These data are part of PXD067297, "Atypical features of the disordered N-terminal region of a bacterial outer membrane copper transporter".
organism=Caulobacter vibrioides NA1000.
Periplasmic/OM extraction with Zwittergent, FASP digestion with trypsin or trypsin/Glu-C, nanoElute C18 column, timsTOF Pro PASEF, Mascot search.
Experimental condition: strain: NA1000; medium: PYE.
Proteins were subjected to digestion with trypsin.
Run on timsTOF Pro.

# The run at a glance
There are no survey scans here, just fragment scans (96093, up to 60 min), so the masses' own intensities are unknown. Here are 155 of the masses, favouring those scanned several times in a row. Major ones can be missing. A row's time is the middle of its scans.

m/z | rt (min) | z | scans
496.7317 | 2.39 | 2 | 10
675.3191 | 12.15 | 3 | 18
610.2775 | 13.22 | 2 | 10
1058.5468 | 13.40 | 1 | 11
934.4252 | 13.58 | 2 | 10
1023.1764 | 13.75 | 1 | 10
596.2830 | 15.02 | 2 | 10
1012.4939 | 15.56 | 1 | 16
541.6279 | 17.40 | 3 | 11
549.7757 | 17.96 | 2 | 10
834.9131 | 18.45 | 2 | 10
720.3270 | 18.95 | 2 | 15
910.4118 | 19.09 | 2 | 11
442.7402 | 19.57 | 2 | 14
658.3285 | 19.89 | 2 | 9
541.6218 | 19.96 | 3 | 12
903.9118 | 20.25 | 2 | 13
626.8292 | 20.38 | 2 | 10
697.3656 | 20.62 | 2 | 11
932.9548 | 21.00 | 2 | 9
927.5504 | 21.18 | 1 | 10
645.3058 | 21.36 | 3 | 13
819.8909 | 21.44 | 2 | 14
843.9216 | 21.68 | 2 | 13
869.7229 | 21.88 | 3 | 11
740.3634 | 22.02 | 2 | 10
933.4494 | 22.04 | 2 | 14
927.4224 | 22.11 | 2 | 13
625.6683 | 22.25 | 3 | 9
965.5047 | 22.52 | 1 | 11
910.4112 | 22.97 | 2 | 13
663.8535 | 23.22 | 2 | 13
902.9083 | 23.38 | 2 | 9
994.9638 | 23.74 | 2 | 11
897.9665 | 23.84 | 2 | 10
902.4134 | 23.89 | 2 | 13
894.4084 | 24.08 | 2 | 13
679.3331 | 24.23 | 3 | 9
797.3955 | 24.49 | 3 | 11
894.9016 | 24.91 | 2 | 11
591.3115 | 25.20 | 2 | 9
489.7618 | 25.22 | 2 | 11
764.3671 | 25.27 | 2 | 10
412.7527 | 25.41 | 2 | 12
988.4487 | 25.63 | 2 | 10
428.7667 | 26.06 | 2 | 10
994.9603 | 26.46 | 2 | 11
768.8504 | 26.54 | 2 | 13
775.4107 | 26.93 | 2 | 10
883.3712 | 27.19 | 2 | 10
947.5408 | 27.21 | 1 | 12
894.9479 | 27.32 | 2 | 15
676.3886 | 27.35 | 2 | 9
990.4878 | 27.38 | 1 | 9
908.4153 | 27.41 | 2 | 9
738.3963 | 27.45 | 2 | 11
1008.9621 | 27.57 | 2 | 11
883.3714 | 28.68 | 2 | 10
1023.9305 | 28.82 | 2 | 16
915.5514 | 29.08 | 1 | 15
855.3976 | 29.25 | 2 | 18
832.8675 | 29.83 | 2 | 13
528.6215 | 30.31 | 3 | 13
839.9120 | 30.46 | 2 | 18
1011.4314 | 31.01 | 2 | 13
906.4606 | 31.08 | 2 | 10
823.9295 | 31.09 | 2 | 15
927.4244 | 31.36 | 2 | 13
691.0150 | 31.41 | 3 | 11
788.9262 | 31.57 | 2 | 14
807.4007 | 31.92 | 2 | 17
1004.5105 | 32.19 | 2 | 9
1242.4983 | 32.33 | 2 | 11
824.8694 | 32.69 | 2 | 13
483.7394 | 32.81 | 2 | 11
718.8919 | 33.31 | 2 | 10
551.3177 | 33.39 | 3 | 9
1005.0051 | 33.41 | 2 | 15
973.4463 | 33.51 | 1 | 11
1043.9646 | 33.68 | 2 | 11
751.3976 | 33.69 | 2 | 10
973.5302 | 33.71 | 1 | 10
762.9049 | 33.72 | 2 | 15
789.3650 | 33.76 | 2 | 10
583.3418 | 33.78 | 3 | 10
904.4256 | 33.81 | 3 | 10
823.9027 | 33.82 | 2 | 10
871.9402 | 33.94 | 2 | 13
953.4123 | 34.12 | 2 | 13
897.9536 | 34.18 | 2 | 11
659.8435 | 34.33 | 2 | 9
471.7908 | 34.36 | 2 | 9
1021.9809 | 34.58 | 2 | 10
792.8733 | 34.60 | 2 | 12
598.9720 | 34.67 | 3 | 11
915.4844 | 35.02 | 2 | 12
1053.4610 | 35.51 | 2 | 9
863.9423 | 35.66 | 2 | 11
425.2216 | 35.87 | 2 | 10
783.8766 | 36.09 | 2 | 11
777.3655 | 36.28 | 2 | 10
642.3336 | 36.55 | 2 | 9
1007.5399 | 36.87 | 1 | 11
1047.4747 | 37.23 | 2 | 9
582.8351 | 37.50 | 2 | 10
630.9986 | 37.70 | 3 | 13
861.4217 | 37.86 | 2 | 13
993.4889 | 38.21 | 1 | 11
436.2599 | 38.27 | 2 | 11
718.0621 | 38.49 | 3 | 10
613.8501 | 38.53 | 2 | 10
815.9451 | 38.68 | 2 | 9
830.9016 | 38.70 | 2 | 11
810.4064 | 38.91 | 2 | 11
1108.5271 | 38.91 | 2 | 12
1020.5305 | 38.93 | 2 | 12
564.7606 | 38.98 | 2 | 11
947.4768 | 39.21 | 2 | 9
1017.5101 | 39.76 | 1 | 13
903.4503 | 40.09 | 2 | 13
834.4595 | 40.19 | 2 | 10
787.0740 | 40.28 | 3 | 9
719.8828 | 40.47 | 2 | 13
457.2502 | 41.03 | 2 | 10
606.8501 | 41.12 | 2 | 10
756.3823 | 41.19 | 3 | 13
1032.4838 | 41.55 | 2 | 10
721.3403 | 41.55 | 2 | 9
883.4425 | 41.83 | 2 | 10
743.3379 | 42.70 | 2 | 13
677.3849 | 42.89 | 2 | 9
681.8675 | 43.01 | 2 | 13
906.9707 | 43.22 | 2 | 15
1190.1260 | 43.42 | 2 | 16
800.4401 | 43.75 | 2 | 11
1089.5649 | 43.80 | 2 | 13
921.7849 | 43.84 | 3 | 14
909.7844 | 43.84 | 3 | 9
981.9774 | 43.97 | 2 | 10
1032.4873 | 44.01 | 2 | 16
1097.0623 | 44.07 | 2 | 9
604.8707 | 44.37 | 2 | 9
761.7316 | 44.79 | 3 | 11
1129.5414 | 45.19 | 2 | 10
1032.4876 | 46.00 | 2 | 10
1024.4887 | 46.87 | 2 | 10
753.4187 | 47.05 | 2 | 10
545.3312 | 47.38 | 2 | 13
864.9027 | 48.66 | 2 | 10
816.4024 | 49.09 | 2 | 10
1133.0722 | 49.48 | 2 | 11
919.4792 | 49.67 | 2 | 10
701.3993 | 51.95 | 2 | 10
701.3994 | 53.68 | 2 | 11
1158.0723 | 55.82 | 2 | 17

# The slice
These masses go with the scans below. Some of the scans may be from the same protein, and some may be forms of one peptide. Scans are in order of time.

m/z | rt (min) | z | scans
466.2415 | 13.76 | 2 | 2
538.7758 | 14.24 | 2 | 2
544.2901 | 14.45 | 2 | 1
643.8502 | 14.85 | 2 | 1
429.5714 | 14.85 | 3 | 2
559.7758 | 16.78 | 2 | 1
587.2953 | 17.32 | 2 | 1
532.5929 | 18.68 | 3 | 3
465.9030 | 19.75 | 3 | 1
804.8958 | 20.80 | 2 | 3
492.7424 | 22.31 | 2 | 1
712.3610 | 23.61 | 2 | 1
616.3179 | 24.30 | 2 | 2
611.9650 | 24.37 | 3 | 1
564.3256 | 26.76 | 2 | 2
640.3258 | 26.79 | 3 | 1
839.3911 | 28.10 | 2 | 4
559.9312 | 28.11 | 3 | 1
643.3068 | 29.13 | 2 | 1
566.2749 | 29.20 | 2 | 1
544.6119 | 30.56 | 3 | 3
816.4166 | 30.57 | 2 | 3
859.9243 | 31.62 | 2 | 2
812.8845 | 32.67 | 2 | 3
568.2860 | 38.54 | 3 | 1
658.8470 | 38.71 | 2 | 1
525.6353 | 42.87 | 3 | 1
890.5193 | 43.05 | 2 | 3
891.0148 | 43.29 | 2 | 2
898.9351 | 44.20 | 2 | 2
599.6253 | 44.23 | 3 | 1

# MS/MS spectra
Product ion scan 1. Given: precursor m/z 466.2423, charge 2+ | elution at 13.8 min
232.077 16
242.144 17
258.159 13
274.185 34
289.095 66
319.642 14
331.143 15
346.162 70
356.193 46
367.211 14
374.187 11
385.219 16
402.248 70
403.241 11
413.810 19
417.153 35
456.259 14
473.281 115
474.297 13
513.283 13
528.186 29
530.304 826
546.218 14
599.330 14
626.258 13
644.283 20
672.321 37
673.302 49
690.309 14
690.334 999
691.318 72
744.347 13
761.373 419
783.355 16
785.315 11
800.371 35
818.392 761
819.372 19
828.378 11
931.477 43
Ion assignments: {"690.334": "y6", "530.304": "y5", "818.392": "y8", "761.373": "y7", "473.281": "y4", "402.248": "y3", "289.095": "internal GAC[+57.0215]", "673.302": "y6-NH3", "356.193": "internal GAQV", "931.477": "prec", "417.153": "internal C[+57.0215]GAQ", "274.185": "y2", "385.219": "y3-NH3", "232.077": "internal AC[+57.0215]", "456.259": "y4-NH3", "513.283": "y5-NH3", "744.347": "y7-NH3"}
Likeliest peptide: LGAC[+57.0215]GAQVR
Est. probability: 0.99
Other candidates: nothing close
From: UDP-N-acetylglucosamine 1-carboxyvinyltransferase (murA, B8GZB1)

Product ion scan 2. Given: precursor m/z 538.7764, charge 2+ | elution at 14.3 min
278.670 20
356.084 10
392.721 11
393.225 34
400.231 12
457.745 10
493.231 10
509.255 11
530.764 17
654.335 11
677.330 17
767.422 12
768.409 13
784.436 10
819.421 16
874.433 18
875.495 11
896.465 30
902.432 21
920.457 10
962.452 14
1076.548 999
Ion assignments: {"1076.548": "prec", "896.465": "y7-NH3", "902.432": "b7", "278.670": "y4^2", "677.330": "b5", "400.231": "y3", "767.422": "y6-NH3", "392.721": "y6^2", "654.335": "y5-NH3", "784.436": "y6"}
Likeliest peptide: YELDRPQR
Est. probability: 0.90
Other candidates: nothing close
From: Cupin domain transcriptional regulator (CCNA_02073, A0A0H3C8W9)

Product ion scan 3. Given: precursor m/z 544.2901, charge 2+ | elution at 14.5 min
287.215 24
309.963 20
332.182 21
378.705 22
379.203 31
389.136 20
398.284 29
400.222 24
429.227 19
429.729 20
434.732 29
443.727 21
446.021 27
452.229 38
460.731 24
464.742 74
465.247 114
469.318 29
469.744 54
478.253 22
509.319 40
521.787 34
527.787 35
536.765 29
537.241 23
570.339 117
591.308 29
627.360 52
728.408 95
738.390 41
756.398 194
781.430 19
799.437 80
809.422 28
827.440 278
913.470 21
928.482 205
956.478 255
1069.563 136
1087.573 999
Ion assignments: {"1087.573": "prec", "827.440": "b8", "956.478": "b9", "928.482": "a9", "756.398": "b7", "570.339": "b5", "728.408": "a7", "469.744": "b9-H2O^2", "627.360": "b6", "738.390": "b7-H2O", "398.284": "b3", "809.422": "b8-H2O", "378.705": "b7^2", "332.182": "y3", "913.470": "y9-H2O"}
Likeliest peptide: RIKGDGEAEL
Est. probability: 0.99
Other candidates: nothing close
From: UDP-N-acetylglucosamine 1-carboxyvinyltransferase (murA, B8GZB1)

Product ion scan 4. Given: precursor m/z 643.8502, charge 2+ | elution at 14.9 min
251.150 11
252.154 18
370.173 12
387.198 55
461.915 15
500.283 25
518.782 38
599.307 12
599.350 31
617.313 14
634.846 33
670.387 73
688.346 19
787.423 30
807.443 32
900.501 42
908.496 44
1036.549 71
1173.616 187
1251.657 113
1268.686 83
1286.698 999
Ion assignments: {"1286.698": "prec", "1173.616": "y11", "670.387": "y6", "1036.549": "y10", "387.198": "y3", "908.496": "y8", "900.501": "b9", "518.782": "y10^2", "634.846": "prec-H2O^2", "807.443": "y7", "599.350": "y5", "787.423": "b8", "500.283": "y4", "688.346": "b7", "617.313": "b6", "370.173": "y3-NH3", "599.307": "b6-H2O", "251.150": "b2"}
Likeliest peptide: LHGATHAVIPDR
Est. probability: 0.99
Other candidates: nothing close
From: UDP-N-acetylglucosamine 1-carboxyvinyltransferase (murA, B8GZB1)

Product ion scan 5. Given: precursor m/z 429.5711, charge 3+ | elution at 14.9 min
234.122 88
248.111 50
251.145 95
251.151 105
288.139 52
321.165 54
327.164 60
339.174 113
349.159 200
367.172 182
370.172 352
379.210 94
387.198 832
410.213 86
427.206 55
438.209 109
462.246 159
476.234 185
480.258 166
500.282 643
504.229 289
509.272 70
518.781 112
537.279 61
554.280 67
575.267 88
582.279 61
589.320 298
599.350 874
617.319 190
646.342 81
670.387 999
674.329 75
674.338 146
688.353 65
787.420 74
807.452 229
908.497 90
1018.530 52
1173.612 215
The same neutral mass as scan 4, at another charge and at about the same time. The peaks in common include that scan's y3, y4, y5, y6, y7, y8, y10^2 and y11.
Ion assignments: {"670.387": "y6", "599.350": "y5", "387.198": "y3", "500.282": "y4", "370.172": "y3-NH3", "589.320": "a6", "807.452": "y7", "1173.612": "y11", "617.319": "b6", "367.172": "internal HGAT", "480.258": "b5", "462.246": "b5-H2O", "518.781": "y10^2", "251.151": "b2", "379.210": "b4", "908.497": "y8", "787.420": "b8", "688.353": "b7", "1018.530": "y10-H2O"}
Likeliest peptide: LHGATHAVIPDR
Est. probability: 0.99
Other candidates: nothing close
From: UDP-N-acetylglucosamine 1-carboxyvinyltransferase (murA, B8GZB1)

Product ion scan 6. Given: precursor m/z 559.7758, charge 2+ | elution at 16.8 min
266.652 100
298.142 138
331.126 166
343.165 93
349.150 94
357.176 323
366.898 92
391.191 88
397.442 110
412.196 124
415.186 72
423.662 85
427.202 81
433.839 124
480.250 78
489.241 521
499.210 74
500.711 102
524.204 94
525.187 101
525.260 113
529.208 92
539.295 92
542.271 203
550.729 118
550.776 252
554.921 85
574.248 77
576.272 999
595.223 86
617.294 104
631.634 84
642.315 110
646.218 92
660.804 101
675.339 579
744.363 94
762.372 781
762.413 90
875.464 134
Ion assignments: {"576.272": "y6", "762.372": "y8", "675.339": "y7", "489.241": "y5", "357.176": "b4", "331.126": "internal SGGE", "525.260": "b6-H2O"}
Likeliest peptide: GADISVSGGEAR
Est. probability: 0.99
Other candidates: nothing close
From: UDP-N-acetylglucosamine 1-carboxyvinyltransferase (murA, B8GZB1)

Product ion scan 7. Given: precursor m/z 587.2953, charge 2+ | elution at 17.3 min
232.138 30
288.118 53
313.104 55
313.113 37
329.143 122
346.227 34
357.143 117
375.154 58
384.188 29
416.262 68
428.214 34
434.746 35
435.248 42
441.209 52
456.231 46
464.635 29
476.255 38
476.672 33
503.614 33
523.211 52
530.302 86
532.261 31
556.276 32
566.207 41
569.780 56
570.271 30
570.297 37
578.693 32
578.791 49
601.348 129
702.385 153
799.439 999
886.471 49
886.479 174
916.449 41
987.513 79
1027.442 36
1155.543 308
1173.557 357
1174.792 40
Ion assignments: {"799.439": "y8", "702.385": "y7", "601.348": "y6", "357.143": "b4-H2O", "530.302": "y5", "987.513": "y10", "416.262": "y4", "375.154": "b4", "288.118": "b3", "886.471": "y9", "578.791": "prec-NH3^2", "232.138": "y2", "384.188": "internal PTAN"}
Likeliest peptide: GETSPTANALGR
Est. probability: 0.99
Other candidates: nothing close
From: Cupin domain transcriptional regulator (CCNA_02073, A0A0H3C8W9)

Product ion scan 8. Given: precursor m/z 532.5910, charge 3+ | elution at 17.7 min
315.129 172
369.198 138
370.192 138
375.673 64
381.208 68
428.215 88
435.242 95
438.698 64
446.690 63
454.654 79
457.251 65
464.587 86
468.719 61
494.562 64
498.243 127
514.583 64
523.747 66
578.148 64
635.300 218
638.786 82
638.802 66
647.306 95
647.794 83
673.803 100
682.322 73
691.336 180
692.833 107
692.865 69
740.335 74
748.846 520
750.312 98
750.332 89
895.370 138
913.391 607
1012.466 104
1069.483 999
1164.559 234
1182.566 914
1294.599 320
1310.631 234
Ion assignments: {"1069.483": "y9", "1182.566": "y10", "913.391": "y7", "748.846": "y13^2", "1164.559": "y10-H2O", "1310.631": "y11", "635.300": "y5", "691.336": "y12^2", "315.129": "internal DAQ", "369.198": "y3", "895.370": "y7-H2O", "498.243": "y4", "1012.466": "y8", "673.803": "b12-H2O^2", "647.306": "y11-NH3^2", "750.332": "y6", "428.215": "internal DAQI", "740.335": "y13-NH3^2", "682.322": "y12-H2O^2", "375.673": "y6^2"}
Likeliest peptide: VDAQIGVYDHEHGR
Est. probability: 0.99
Other candidates: nothing close
From: 7,8-dihydroneopterin aldolase (CCNA_00421, A0A0H3C4M3)

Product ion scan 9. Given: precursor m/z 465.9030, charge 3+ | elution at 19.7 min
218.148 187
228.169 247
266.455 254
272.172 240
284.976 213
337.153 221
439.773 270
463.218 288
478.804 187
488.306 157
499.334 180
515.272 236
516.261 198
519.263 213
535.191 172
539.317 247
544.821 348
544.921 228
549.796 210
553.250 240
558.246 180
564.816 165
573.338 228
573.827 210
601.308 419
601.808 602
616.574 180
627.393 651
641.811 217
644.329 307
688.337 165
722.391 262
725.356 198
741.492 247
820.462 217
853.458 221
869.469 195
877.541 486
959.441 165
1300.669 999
Ion assignments: {"853.458": "y7", "641.811": "y11^2", "725.356": "y6", "218.148": "y2"}
Likeliest peptide: IGEENKGWTYAK
Est. probability: 0.90
Other candidates: nothing close
From: Acyl-CoA dehydrogenase (CCNA_02215, A0A0H3C9U5)

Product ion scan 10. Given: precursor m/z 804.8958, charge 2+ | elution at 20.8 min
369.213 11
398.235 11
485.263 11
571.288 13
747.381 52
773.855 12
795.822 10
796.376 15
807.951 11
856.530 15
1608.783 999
Ion assignments: none made
Likeliest peptide: not identified

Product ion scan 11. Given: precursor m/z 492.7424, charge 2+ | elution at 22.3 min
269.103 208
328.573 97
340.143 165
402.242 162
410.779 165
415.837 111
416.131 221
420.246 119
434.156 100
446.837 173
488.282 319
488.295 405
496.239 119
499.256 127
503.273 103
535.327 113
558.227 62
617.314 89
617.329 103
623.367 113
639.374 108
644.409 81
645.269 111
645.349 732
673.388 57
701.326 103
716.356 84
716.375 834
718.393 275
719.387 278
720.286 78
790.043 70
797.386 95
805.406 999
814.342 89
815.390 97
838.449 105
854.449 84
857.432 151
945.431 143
Ion assignments: none made
Likeliest peptide: no confident match

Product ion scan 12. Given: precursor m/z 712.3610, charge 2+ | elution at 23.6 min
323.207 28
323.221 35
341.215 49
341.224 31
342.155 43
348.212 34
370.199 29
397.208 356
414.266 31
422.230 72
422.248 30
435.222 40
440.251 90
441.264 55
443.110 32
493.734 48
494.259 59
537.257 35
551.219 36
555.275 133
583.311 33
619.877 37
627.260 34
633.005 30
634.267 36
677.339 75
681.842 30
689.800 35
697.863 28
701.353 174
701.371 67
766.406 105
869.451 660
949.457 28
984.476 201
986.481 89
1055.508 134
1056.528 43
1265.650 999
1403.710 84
Ion assignments: {"1265.650": "y13", "869.451": "y9", "397.208": "internal PLAD", "984.476": "y10", "701.353": "y7", "1055.508": "y11", "555.275": "b6", "440.251": "b5", "494.259": "internal PLADP", "435.222": "y9^2", "537.257": "b6-H2O"}
Likeliest peptide: ASPLADPAPAADTAR
Est. probability: 0.90
Other candidates: nothing close
From: 7,8-dihydroneopterin aldolase (CCNA_00421, A0A0H3C4M3)

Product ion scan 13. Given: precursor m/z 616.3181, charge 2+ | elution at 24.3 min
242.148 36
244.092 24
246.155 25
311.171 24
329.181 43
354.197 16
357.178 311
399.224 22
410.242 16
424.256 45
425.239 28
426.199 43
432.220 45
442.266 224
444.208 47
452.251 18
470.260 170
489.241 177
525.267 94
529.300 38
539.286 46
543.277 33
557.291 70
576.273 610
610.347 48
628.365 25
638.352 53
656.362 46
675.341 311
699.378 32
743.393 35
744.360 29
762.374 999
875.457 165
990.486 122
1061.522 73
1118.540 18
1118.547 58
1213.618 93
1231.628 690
Relative to scan 6, the neutral mass is about 113.08 Da heavier. The peaks in common include scan 6's y5, y6, y7 and y8. Moved by the same mass: scan 6's b4 to 470.260 (b5 here).
Ion assignments: {"762.374": "y8", "1231.628": "prec", "576.273": "y6", "357.178": "b4", "675.341": "y7", "442.266": "a5", "489.241": "y5", "470.260": "b5", "875.457": "y9", "990.486": "y10", "1061.522": "y11", "557.291": "b6", "1118.547": "y12", "638.352": "b7-H2O", "539.286": "b6-H2O", "656.362": "b7", "432.220": "y4", "329.181": "a4", "529.300": "a6", "242.148": "b3", "743.393": "b8", "744.360": "y8-H2O", "628.365": "a7", "246.155": "y2", "244.092": "internal GAD", "452.251": "b5-H2O"}
Likeliest peptide: LGADISVSGGEAR
Est. probability: 0.99
Other candidates: nothing close
From: UDP-N-acetylglucosamine 1-carboxyvinyltransferase (murA, B8GZB1)

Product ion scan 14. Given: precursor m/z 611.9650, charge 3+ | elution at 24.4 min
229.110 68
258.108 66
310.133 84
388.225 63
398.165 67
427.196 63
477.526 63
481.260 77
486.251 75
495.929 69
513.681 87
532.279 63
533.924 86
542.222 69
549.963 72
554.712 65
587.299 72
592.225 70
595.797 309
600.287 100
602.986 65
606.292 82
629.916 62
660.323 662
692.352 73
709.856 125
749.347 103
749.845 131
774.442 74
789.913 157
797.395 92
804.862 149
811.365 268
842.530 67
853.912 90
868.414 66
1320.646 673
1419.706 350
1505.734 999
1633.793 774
Ion assignments: {"1505.734": "y13", "1633.793": "y15", "660.323": "y11^2", "595.797": "y10^2", "709.856": "y12^2", "606.292": "prec-NH3^3", "774.442": "y6", "398.165": "b5-H2O", "258.108": "b3"}
Likeliest peptide: EAGASVEETADGC[+57.0215]IIRR
Est. probability: 0.90
Other candidates: nothing close
From: UDP-N-acetylglucosamine 1-carboxyvinyltransferase (murA, B8GZB1)

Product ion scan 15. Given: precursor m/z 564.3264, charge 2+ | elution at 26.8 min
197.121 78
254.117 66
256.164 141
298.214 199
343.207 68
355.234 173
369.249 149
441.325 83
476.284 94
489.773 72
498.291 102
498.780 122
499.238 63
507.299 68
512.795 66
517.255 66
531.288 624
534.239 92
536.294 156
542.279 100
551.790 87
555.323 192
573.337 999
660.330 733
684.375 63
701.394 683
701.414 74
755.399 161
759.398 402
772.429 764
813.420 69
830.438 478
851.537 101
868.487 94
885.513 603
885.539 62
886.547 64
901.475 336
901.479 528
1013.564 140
Ion assignments: {"660.330": "y6", "531.288": "y5", "830.438": "y8", "759.398": "y7", "901.475": "y9", "298.214": "b3", "555.323": "prec-H2O^2", "369.249": "b4", "256.164": "internal LAA", "498.780": "y10-H2O^2", "813.420": "y8-NH3", "343.207": "y3"}
Likeliest peptide: LLAAVETSAPR
Est. probability: 0.99
Other candidates: nothing close
From: Cupin domain transcriptional regulator (CCNA_02073, A0A0H3C8W9)
Probably mixed in: LQLAQPTVTR, charge 2, m/z 563.83; its peaks: b3 355.234, y4 476.284, y5 573.337, y6 701.394, y7 772.429, y8 885.513

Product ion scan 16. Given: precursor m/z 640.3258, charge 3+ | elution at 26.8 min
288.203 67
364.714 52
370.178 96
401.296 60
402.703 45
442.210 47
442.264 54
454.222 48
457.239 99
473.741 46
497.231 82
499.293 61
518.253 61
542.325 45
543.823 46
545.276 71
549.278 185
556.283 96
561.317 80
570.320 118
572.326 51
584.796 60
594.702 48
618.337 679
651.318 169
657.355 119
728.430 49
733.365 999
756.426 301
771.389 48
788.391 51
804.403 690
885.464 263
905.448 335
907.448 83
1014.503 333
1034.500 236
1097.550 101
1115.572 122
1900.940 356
Ion assignments: {"733.365": "y6", "804.403": "y7", "618.337": "y5", "905.448": "y8", "1014.503": "b10", "756.426": "b8", "885.464": "b9", "1034.500": "y9", "549.278": "b11-H2O^2", "651.318": "b13^2", "1115.572": "b11", "657.355": "b7", "570.320": "b6", "1097.550": "b11-H2O", "561.317": "y4", "288.203": "y2", "499.293": "b5", "584.796": "b12-H2O^2", "442.264": "b4", "728.430": "a8", "402.703": "y7^2", "542.325": "a6"}
Likeliest peptide: LKEAGASVEETADGC[+57.0215]IIR
Est. probability: 0.99
Other candidates: nothing close
From: UDP-N-acetylglucosamine 1-carboxyvinyltransferase (murA, B8GZB1)

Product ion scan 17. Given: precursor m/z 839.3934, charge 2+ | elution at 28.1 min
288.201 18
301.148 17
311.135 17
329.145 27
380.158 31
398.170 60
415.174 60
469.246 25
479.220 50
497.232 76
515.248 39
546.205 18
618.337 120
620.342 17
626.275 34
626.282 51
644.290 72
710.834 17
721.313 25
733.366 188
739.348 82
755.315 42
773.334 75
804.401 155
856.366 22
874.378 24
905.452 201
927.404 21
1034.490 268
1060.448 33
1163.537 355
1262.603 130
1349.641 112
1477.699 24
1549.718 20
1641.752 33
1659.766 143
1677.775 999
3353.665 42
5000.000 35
Against scan 14, this peptide measures about 156.10 Da lighter. Shifted by that mass: that scan's y6 to 618.337 (y5 here), y13 to 1349.641 (y12 here), y15 to 1477.699 (y14 here).
Ion assignments: {"1677.775": "prec", "1163.537": "y10", "1034.490": "y9", "905.452": "y8", "733.366": "y6", "804.401": "y7", "1262.603": "y11", "618.337": "y5", "1349.641": "y12", "739.348": "y14^2", "497.232": "b6-H2O", "773.334": "b8", "644.290": "b7", "398.170": "b5-H2O", "755.315": "b8-H2O", "515.248": "b6", "626.275": "b7-H2O", "1060.448": "b11", "329.145": "b4", "874.378": "b9", "1477.699": "y14", "856.366": "b9-H2O", "927.404": "b10-H2O", "288.201": "y2", "311.135": "b4-H2O", "301.148": "a4", "710.834": "y13^2"}
Likeliest peptide: EAGASVEETADGC[+57.0215]IIR
Est. probability: 0.99
Other candidates: nothing close
From: UDP-N-acetylglucosamine 1-carboxyvinyltransferase (murA, B8GZB1)

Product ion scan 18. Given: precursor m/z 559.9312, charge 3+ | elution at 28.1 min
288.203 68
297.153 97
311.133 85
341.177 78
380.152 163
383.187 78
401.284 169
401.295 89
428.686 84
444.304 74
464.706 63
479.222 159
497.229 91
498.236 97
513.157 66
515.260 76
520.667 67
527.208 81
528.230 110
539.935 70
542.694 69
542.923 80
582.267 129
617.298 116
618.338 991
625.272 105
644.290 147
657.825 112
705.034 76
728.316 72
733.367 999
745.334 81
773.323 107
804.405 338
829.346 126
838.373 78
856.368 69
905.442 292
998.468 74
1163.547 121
Same neutral mass as scan 17, at another charge and at about the same time. The peaks in common include scan 17's b7, b8, y2, y5, y6, y7, y8 and y10.
Ion assignments: {"733.367": "y6", "618.338": "y5", "804.405": "y7", "905.442": "y8", "401.284": "y3", "644.290": "b7", "582.267": "y10^2", "1163.547": "y10", "773.323": "b8", "497.229": "b6-H2O", "311.133": "b4-H2O", "745.334": "a8", "856.368": "b9-H2O", "288.203": "y2"}
Likeliest peptide: EAGASVEETADGC[+57.0215]IIR
Est. probability: 0.99
Other candidates: nothing close
From: UDP-N-acetylglucosamine 1-carboxyvinyltransferase (murA, B8GZB1)

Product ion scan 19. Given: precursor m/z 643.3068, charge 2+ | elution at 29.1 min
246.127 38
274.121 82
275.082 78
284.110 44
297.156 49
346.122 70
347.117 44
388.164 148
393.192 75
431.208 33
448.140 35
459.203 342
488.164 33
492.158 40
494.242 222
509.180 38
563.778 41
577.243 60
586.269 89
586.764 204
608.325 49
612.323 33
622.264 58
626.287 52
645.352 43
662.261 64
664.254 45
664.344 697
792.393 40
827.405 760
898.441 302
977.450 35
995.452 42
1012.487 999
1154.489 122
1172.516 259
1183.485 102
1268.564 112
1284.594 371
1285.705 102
Ion assignments: {"1012.487": "y9", "827.405": "y7", "664.344": "y6", "459.203": "b4", "898.441": "y8", "1172.516": "y10", "494.242": "y4", "586.764": "y10^2", "388.164": "b3", "274.121": "b2", "275.082": "internal C[+57.0215]N", "393.192": "y3", "662.261": "b6-NH3", "622.264": "b5", "995.452": "y9-NH3", "246.127": "a2", "509.180": "internal C[+57.0215]NAY", "431.208": "a4"}
Likeliest peptide: LC[+57.0215]NAYGLTMSR
Est. probability: 0.99
Other candidates: nothing close
From: Cupin domain transcriptional regulator (CCNA_02073, A0A0H3C8W9)

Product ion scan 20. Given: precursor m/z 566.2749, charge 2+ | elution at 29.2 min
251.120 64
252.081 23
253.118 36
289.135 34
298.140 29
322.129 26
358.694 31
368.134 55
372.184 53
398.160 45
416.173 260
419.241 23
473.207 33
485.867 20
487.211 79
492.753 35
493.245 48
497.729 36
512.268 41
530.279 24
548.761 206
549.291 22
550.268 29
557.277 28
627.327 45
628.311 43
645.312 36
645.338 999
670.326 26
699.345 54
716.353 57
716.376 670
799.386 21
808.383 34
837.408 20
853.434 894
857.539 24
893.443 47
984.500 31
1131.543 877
Ion assignments: {"645.338": "y5", "853.434": "y7", "1131.543": "prec", "716.376": "y6", "416.173": "b3", "487.211": "b4", "251.120": "a2", "699.345": "y6-NH3", "398.160": "b3-H2O", "627.327": "y5-H2O", "628.311": "y5-NH3", "808.383": "b7-H2O", "289.135": "y2-NH3", "358.694": "y6^2", "298.140": "internal APE", "530.279": "y4-H2O", "419.241": "y3"}
Likeliest peptide: FMHAPELMR
Est. probability: 0.99
Other candidates: nothing close
From: UDP-N-acetylglucosamine 1-carboxyvinyltransferase (murA, B8GZB1)

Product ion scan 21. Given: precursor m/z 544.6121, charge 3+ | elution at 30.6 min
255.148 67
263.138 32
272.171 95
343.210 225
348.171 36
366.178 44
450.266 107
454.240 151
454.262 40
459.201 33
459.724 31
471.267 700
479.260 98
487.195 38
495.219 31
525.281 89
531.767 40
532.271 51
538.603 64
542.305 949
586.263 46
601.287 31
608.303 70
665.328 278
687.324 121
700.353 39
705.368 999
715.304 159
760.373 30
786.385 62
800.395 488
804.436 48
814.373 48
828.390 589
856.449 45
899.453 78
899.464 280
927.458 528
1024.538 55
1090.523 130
Ion assignments: {"705.368": "y6", "542.305": "y5", "471.267": "y4", "828.390": "b7", "927.458": "b8", "800.395": "a7", "899.464": "a8", "665.328": "b6", "343.210": "y3", "454.240": "y4-NH3", "1090.523": "b9", "479.260": "b4", "272.171": "y2", "525.281": "y5-NH3", "608.303": "b5", "255.148": "y2-NH3", "538.603": "prec-H2O^3", "804.436": "y7", "366.178": "internal DLH", "487.195": "internal HEGY", "263.138": "internal YV", "495.219": "internal DLHE"}
Likeliest peptide: IDLHEGYVYAQAPR
Est. probability: 0.98
Other candidates: nothing close
From: UDP-N-acetylglucosamine 1-carboxyvinyltransferase (murA, B8GZB1)

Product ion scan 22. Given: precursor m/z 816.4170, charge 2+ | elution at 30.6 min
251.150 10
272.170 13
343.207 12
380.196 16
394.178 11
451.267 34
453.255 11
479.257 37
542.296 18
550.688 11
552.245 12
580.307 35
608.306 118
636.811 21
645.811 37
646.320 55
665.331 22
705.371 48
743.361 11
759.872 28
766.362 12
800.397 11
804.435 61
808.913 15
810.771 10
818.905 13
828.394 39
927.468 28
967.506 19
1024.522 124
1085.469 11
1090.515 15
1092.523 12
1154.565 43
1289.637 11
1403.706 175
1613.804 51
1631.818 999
The same neutral mass as scan 21, at another charge and at about the same time. Recurring here: scan 21's b7, b8, b9, y2, y3, y5, y6 and y7.
Ion assignments: {"1631.818": "prec", "1403.706": "y12", "1024.522": "y9", "608.306": "b5", "804.435": "y7", "705.371": "y6", "828.394": "b7", "479.257": "b4", "645.811": "y11^2", "580.307": "a5", "451.267": "a4", "759.872": "y13^2", "927.468": "b8", "665.331": "b6", "636.811": "y11-H2O^2", "967.506": "y8", "542.296": "y5", "380.196": "internal LHE", "1090.515": "b9", "272.170": "y2", "343.207": "y3", "453.255": "y4-H2O", "800.397": "a7", "1289.637": "b11"}
Likeliest peptide: IDLHEGYVYAQAPR
Est. probability: 0.99
Other candidates: nothing close
From: UDP-N-acetylglucosamine 1-carboxyvinyltransferase (murA, B8GZB1)

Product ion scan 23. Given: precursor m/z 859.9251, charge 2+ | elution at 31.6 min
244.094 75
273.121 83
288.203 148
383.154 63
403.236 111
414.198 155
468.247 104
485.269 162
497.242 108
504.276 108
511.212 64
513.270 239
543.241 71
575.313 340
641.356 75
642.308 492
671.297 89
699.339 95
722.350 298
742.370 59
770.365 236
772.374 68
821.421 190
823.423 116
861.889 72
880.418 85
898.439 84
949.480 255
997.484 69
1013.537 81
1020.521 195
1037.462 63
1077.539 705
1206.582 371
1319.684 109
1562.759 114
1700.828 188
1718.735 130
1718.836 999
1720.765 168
Ion assignments: {"1718.836": "prec", "1077.539": "y10", "642.308": "b6", "1206.582": "y11", "575.313": "y5", "722.350": "y6", "949.480": "y8", "513.270": "b5", "770.365": "b8", "1020.521": "y9", "821.421": "y7", "288.203": "y2", "1562.759": "y14", "403.236": "y3", "1319.684": "y12", "504.276": "y4", "699.339": "b7", "880.418": "b9-H2O", "898.439": "b9", "1013.537": "y10-CH4SO", "244.094": "internal DQ", "997.484": "b10", "383.154": "b4-NH3", "742.370": "a8"}
Likeliest peptide: GVDQLEGAQVM[+15.9949]ATDLR
Est. probability: 0.99
Other candidates: nothing close
From: UDP-N-acetylglucosamine 1-carboxyvinyltransferase (murA, B8GZB1)

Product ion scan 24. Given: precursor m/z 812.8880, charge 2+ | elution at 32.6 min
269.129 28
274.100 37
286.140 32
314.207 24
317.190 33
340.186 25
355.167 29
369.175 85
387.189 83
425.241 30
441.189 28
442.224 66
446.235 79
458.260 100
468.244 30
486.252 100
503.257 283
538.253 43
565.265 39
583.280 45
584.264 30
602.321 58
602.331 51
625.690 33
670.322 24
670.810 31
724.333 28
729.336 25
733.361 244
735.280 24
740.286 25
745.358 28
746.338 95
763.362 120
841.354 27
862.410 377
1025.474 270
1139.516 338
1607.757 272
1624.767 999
Ion assignments: {"1624.767": "prec", "862.410": "y8", "1139.516": "y10", "503.257": "y5", "1025.474": "y9", "733.361": "y7", "763.362": "b7", "458.260": "a5", "486.252": "b5", "746.338": "b7-NH3", "369.175": "b4-H2O", "387.189": "b4", "446.235": "y4", "602.321": "y6", "583.280": "b6-NH3", "317.190": "y3", "286.140": "b3", "468.244": "b5-H2O", "745.358": "b7-H2O", "670.322": "y12^2"}
Likeliest peptide: LGDTVNYEMVGEAAR
Est. probability: 0.99
Other candidates: nothing close
From: 7,8-dihydroneopterin aldolase (CCNA_00421, A0A0H3C4M3)

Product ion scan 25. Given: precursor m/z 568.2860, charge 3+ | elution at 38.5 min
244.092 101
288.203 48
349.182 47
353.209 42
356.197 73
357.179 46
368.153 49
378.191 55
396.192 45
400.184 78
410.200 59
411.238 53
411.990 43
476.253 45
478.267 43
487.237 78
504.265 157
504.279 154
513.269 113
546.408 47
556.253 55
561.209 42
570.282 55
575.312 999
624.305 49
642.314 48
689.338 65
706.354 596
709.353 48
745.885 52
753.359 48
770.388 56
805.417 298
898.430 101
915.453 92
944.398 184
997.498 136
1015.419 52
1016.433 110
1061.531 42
Compared with scan 23, the neutral mass is about 16.00 Da lighter. Recurring here: that scan's b5, b6, b9, b10, y2, y4 and y5. Shifted by that mass: scan 23's y6 to 706.354, y7 to 805.417, y10 to 1061.531.
Ion assignments: {"575.312": "y5", "706.354": "y6", "805.417": "y7", "504.279": "y4", "997.498": "b10", "513.269": "b5", "244.092": "internal DQ", "898.430": "b9", "400.184": "b4", "356.197": "internal GAQV", "689.338": "y6-NH3", "624.305": "b6-H2O", "288.203": "y2", "642.314": "b6", "357.179": "internal DQL", "1061.531": "y10"}
Likeliest peptide: GVDQLEGAQVMATDLR
Est. probability: 0.99
Other candidates: nothing close
From: UDP-N-acetylglucosamine 1-carboxyvinyltransferase (murA, B8GZB1)

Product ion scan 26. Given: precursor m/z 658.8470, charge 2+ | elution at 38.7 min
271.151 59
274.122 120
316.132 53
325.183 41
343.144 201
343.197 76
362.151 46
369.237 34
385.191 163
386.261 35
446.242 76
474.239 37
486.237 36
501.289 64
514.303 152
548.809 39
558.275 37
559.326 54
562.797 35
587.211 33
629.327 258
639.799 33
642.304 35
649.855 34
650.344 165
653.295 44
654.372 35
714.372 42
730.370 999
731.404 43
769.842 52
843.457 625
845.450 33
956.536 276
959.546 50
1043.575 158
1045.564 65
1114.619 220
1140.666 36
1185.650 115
Ion assignments: {"730.370": "y6", "843.457": "y7", "956.536": "y8", "629.327": "y5", "1114.619": "y10", "343.144": "b4-H2O", "650.344": "prec-NH3^2", "1043.575": "y9", "514.303": "y4", "274.122": "b3", "1185.650": "y11", "343.197": "internal AASL", "446.242": "a5", "548.809": "y10-H2O^2", "474.239": "b5"}
Likeliest peptide: MAASLLTDEPLR
Est. probability: 0.99
Other candidates: nothing close
From: UDP-N-acetylglucosamine 1-carboxyvinyltransferase (murA, B8GZB1)

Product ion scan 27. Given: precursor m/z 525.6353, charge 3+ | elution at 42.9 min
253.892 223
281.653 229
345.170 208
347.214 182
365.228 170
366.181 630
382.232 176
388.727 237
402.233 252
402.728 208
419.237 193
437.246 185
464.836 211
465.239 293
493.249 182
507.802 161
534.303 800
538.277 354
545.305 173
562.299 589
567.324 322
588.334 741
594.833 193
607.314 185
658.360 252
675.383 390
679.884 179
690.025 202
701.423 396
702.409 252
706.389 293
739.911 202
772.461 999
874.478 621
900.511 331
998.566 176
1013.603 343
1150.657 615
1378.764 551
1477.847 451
Ion assignments: {"772.461": "y8", "534.303": "a5", "588.334": "y6", "874.478": "b8", "1150.657": "y11", "562.299": "b5", "1378.764": "y13", "1477.847": "y14", "701.423": "y7", "675.383": "b6", "1013.603": "y10", "900.511": "y9", "567.324": "y11-NH3^2", "706.389": "b14-NH3^2", "281.653": "b5^2"}
Likeliest peptide: PVDLHLQAIEALGAK
Est. probability: 0.99
Other candidates: nothing close
From: UDP-N-acetylglucosamine 1-carboxyvinyltransferase (murA, B8GZB1)

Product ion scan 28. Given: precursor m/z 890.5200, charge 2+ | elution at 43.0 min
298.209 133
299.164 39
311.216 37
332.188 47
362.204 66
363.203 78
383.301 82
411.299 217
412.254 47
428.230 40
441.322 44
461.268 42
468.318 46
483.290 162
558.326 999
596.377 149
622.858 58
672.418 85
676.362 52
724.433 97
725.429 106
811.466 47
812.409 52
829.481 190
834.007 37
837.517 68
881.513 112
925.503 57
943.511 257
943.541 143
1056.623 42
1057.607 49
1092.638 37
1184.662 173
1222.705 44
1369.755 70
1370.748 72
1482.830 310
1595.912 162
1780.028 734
Ion assignments: {"558.326": "y6", "1780.028": "prec", "1482.830": "y16", "943.511": "y10", "411.299": "b4", "829.481": "y9", "1184.662": "y12", "1595.912": "y17", "596.377": "b7", "298.209": "b3", "881.513": "prec-H2O^2", "724.433": "b8", "383.301": "a4", "1370.748": "y15 isotope", "1369.755": "y15", "837.517": "b9", "362.204": "y4", "925.503": "y10-H2O", "676.362": "y15-H2O^2", "811.466": "y9-H2O", "468.318": "b5", "1222.705": "b13", "461.268": "y5", "1056.623": "y11"}
Likeliest peptide: IAIIGGAQLNGTIPVSGAK
Est. probability: 0.99
Other candidates: nothing close
From: UDP-N-acetylglucosamine 1-carboxyvinyltransferase (murA, B8GZB1)

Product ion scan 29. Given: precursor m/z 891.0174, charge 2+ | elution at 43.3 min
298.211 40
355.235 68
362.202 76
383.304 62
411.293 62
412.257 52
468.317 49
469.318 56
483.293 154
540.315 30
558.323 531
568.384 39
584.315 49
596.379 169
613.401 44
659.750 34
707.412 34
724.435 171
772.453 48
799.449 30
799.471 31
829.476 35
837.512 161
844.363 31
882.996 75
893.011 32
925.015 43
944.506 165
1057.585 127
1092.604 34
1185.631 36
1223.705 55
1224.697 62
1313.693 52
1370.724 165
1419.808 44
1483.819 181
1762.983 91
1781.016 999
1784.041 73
Against scan 28, this peptide measures about 0.99 Da heavier. Shared peaks include scan 28's b4, b5, b7, b8, b9, y4, y6 and y9. Shifted by that mass: scan 28's b13 to 1223.705, y10 to 944.506, y12 to 1185.631, y15 to 1370.724, y16 to 1483.819.
Ion assignments: {"1781.016": "prec", "558.323": "y6", "1483.819": "y16", "724.435": "b8", "596.379": "b7", "1370.724": "y15", "944.506": "y10", "837.512": "b9", "1057.585": "y11", "362.202": "y4", "355.235": "internal AIIG", "411.293": "b4", "1223.705": "b13", "1313.693": "y14", "468.317": "b5", "584.315": "y12-H2O^2", "772.453": "y8", "1419.808": "b15", "298.211": "b3", "568.384": "a7", "1185.631": "y12", "829.476": "y9", "707.412": "b8-NH3", "1092.604": "b12-H2O", "540.315": "y6-H2O"}
Likeliest peptide: IAIIGGAQLN[+0.9840]GTIPVSGAK
Est. probability: 0.99
Other candidates: nothing close
From: UDP-N-acetylglucosamine 1-carboxyvinyltransferase (murA, B8GZB1)

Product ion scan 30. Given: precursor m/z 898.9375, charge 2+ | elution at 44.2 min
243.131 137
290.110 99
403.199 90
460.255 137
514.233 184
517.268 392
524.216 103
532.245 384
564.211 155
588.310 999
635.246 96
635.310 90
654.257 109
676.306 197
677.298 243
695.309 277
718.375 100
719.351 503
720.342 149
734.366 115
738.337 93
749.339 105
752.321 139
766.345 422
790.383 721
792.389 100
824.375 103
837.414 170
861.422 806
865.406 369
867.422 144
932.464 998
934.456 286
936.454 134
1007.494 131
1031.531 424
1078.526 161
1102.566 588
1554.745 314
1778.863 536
Ion assignments: {"588.310": "y6", "932.464": "y10", "861.422": "y9", "790.383": "y8", "1102.566": "y12", "719.351": "y7", "1031.531": "y11", "766.345": "b7", "517.268": "y5", "532.245": "b5", "865.406": "b8", "1554.745": "y16", "695.309": "b6", "677.298": "b6-H2O", "514.233": "b5-H2O", "837.414": "a8", "1078.526": "b11", "243.131": "b2", "460.255": "y4", "936.454": "b9", "1007.494": "b10"}
Likeliest peptide: IEMGTYAVAAAMAGGEVR
Est. probability: 0.99
Other candidates: nothing close
From: UDP-N-acetylglucosamine 1-carboxyvinyltransferase (murA, B8GZB1)

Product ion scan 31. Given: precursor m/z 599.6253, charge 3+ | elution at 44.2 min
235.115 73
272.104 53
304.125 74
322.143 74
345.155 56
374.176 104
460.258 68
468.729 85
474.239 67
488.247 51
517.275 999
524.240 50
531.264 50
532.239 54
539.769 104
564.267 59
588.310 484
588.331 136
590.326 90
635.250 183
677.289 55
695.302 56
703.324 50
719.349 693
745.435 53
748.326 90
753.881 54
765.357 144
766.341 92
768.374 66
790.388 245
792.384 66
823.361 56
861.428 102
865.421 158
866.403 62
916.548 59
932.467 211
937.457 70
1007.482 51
The same neutral mass as scan 30, at another charge and at about the same time. Recurring here: scan 30's b10, y4, y5, y6, y7, y8, y9 and y10.
Ion assignments: {"517.275": "y5", "719.349": "y7", "588.310": "y6", "790.388": "y8", "932.467": "y10", "865.421": "b8", "374.176": "b3", "861.428": "y9", "766.341": "b7", "748.326": "b7-H2O", "460.258": "y4", "695.302": "b6", "677.289": "b6-H2O", "532.239": "b5", "1007.482": "b10"}
Likeliest peptide: IEMGTYAVAAAMAGGEVR
Est. probability: 0.99
Other candidates: nothing close
From: UDP-N-acetylglucosamine 1-carboxyvinyltransferase (murA, B8GZB1)

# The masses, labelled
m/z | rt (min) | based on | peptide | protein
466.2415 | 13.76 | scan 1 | LGAC[+57.0215]GAQVR | murA
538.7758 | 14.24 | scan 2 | YELDRPQR | Cupin domain transcriptional regulator (A0A0H3C8W9)
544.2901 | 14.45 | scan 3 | RIKGDGEAEL | murA
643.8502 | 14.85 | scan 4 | LHGATHAVIPDR | murA
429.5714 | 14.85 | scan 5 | LHGATHAVIPDR | murA
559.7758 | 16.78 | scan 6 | GADISVSGGEAR | murA
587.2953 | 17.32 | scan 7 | GETSPTANALGR | Cupin domain transcriptional regulator (A0A0H3C8W9)
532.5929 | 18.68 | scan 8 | VDAQIGVYDHEHGR | 7,8-dihydroneopterin aldolase (A0A0H3C4M3)
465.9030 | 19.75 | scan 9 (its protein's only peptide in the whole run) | IGEENKGWTYAK | Acyl-CoA dehydrogenase (A0A0H3C9U5) (rests on one peptide)
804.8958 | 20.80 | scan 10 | unknown | -
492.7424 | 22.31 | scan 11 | unknown | -
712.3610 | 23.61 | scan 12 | ASPLADPAPAADTAR | 7,8-dihydroneopterin aldolase (A0A0H3C4M3)
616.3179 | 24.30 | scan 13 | LGADISVSGGEAR | murA
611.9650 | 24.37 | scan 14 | EAGASVEETADGC[+57.0215]IIRR | murA
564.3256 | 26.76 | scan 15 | LLAAVETSAPR | Cupin domain transcriptional regulator (A0A0H3C8W9)
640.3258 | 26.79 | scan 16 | LKEAGASVEETADGC[+57.0215]IIR | murA
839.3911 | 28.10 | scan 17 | EAGASVEETADGC[+57.0215]IIR | murA
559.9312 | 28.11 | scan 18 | EAGASVEETADGC[+57.0215]IIR | murA
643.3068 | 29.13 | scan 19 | LC[+57.0215]NAYGLTMSR | Cupin domain transcriptional regulator (A0A0H3C8W9)
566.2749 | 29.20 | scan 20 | FMHAPELMR | murA
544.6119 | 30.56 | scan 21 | IDLHEGYVYAQAPR | murA
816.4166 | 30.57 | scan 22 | IDLHEGYVYAQAPR | murA
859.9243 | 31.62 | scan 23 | GVDQLEGAQVM[+15.9949]ATDLR | murA
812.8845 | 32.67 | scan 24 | LGDTVNYEMVGEAAR | 7,8-dihydroneopterin aldolase (A0A0H3C4M3)
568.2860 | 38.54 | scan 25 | GVDQLEGAQVMATDLR | murA
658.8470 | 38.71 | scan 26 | MAASLLTDEPLR | murA
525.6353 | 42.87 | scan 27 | PVDLHLQAIEALGAK | murA
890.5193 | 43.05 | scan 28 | IAIIGGAQLNGTIPVSGAK | murA
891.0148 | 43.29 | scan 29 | IAIIGGAQLN[+0.9840]GTIPVSGAK | murA
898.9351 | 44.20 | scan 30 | IEMGTYAVAAAMAGGEVR | murA
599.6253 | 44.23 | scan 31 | IEMGTYAVAAAMAGGEVR | murA

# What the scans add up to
- Scans 1, 3, 4, 5, 6, 13, 14, 16, 17, 18, 20, 21, 22, 23, 25, 26, 27, 28, 29, 30 and 31: 15 peptides of UDP-N-acetylglucosamine 1-carboxyvinyltransferase (murA, B8GZB1). These scans cover residues 4-22, 29-40, 126-154, 226-255, 271-289, 337-358, 361-376 and 411-429 of its 429 residues.
- Scans 2, 7, 15 and 19: 4 peptides of Cupin domain transcriptional regulator (CCNA_02073, A0A0H3C8W9). These scans cover residues 49-82 and 128-135 of its 199 residues.
- Scans 8, 12 and 24: 3 peptides of 7,8-dihydroneopterin aldolase (CCNA_00421, A0A0H3C4M3). These scans cover residues 3-17, 30-43 and 63-77 of its 134 residues.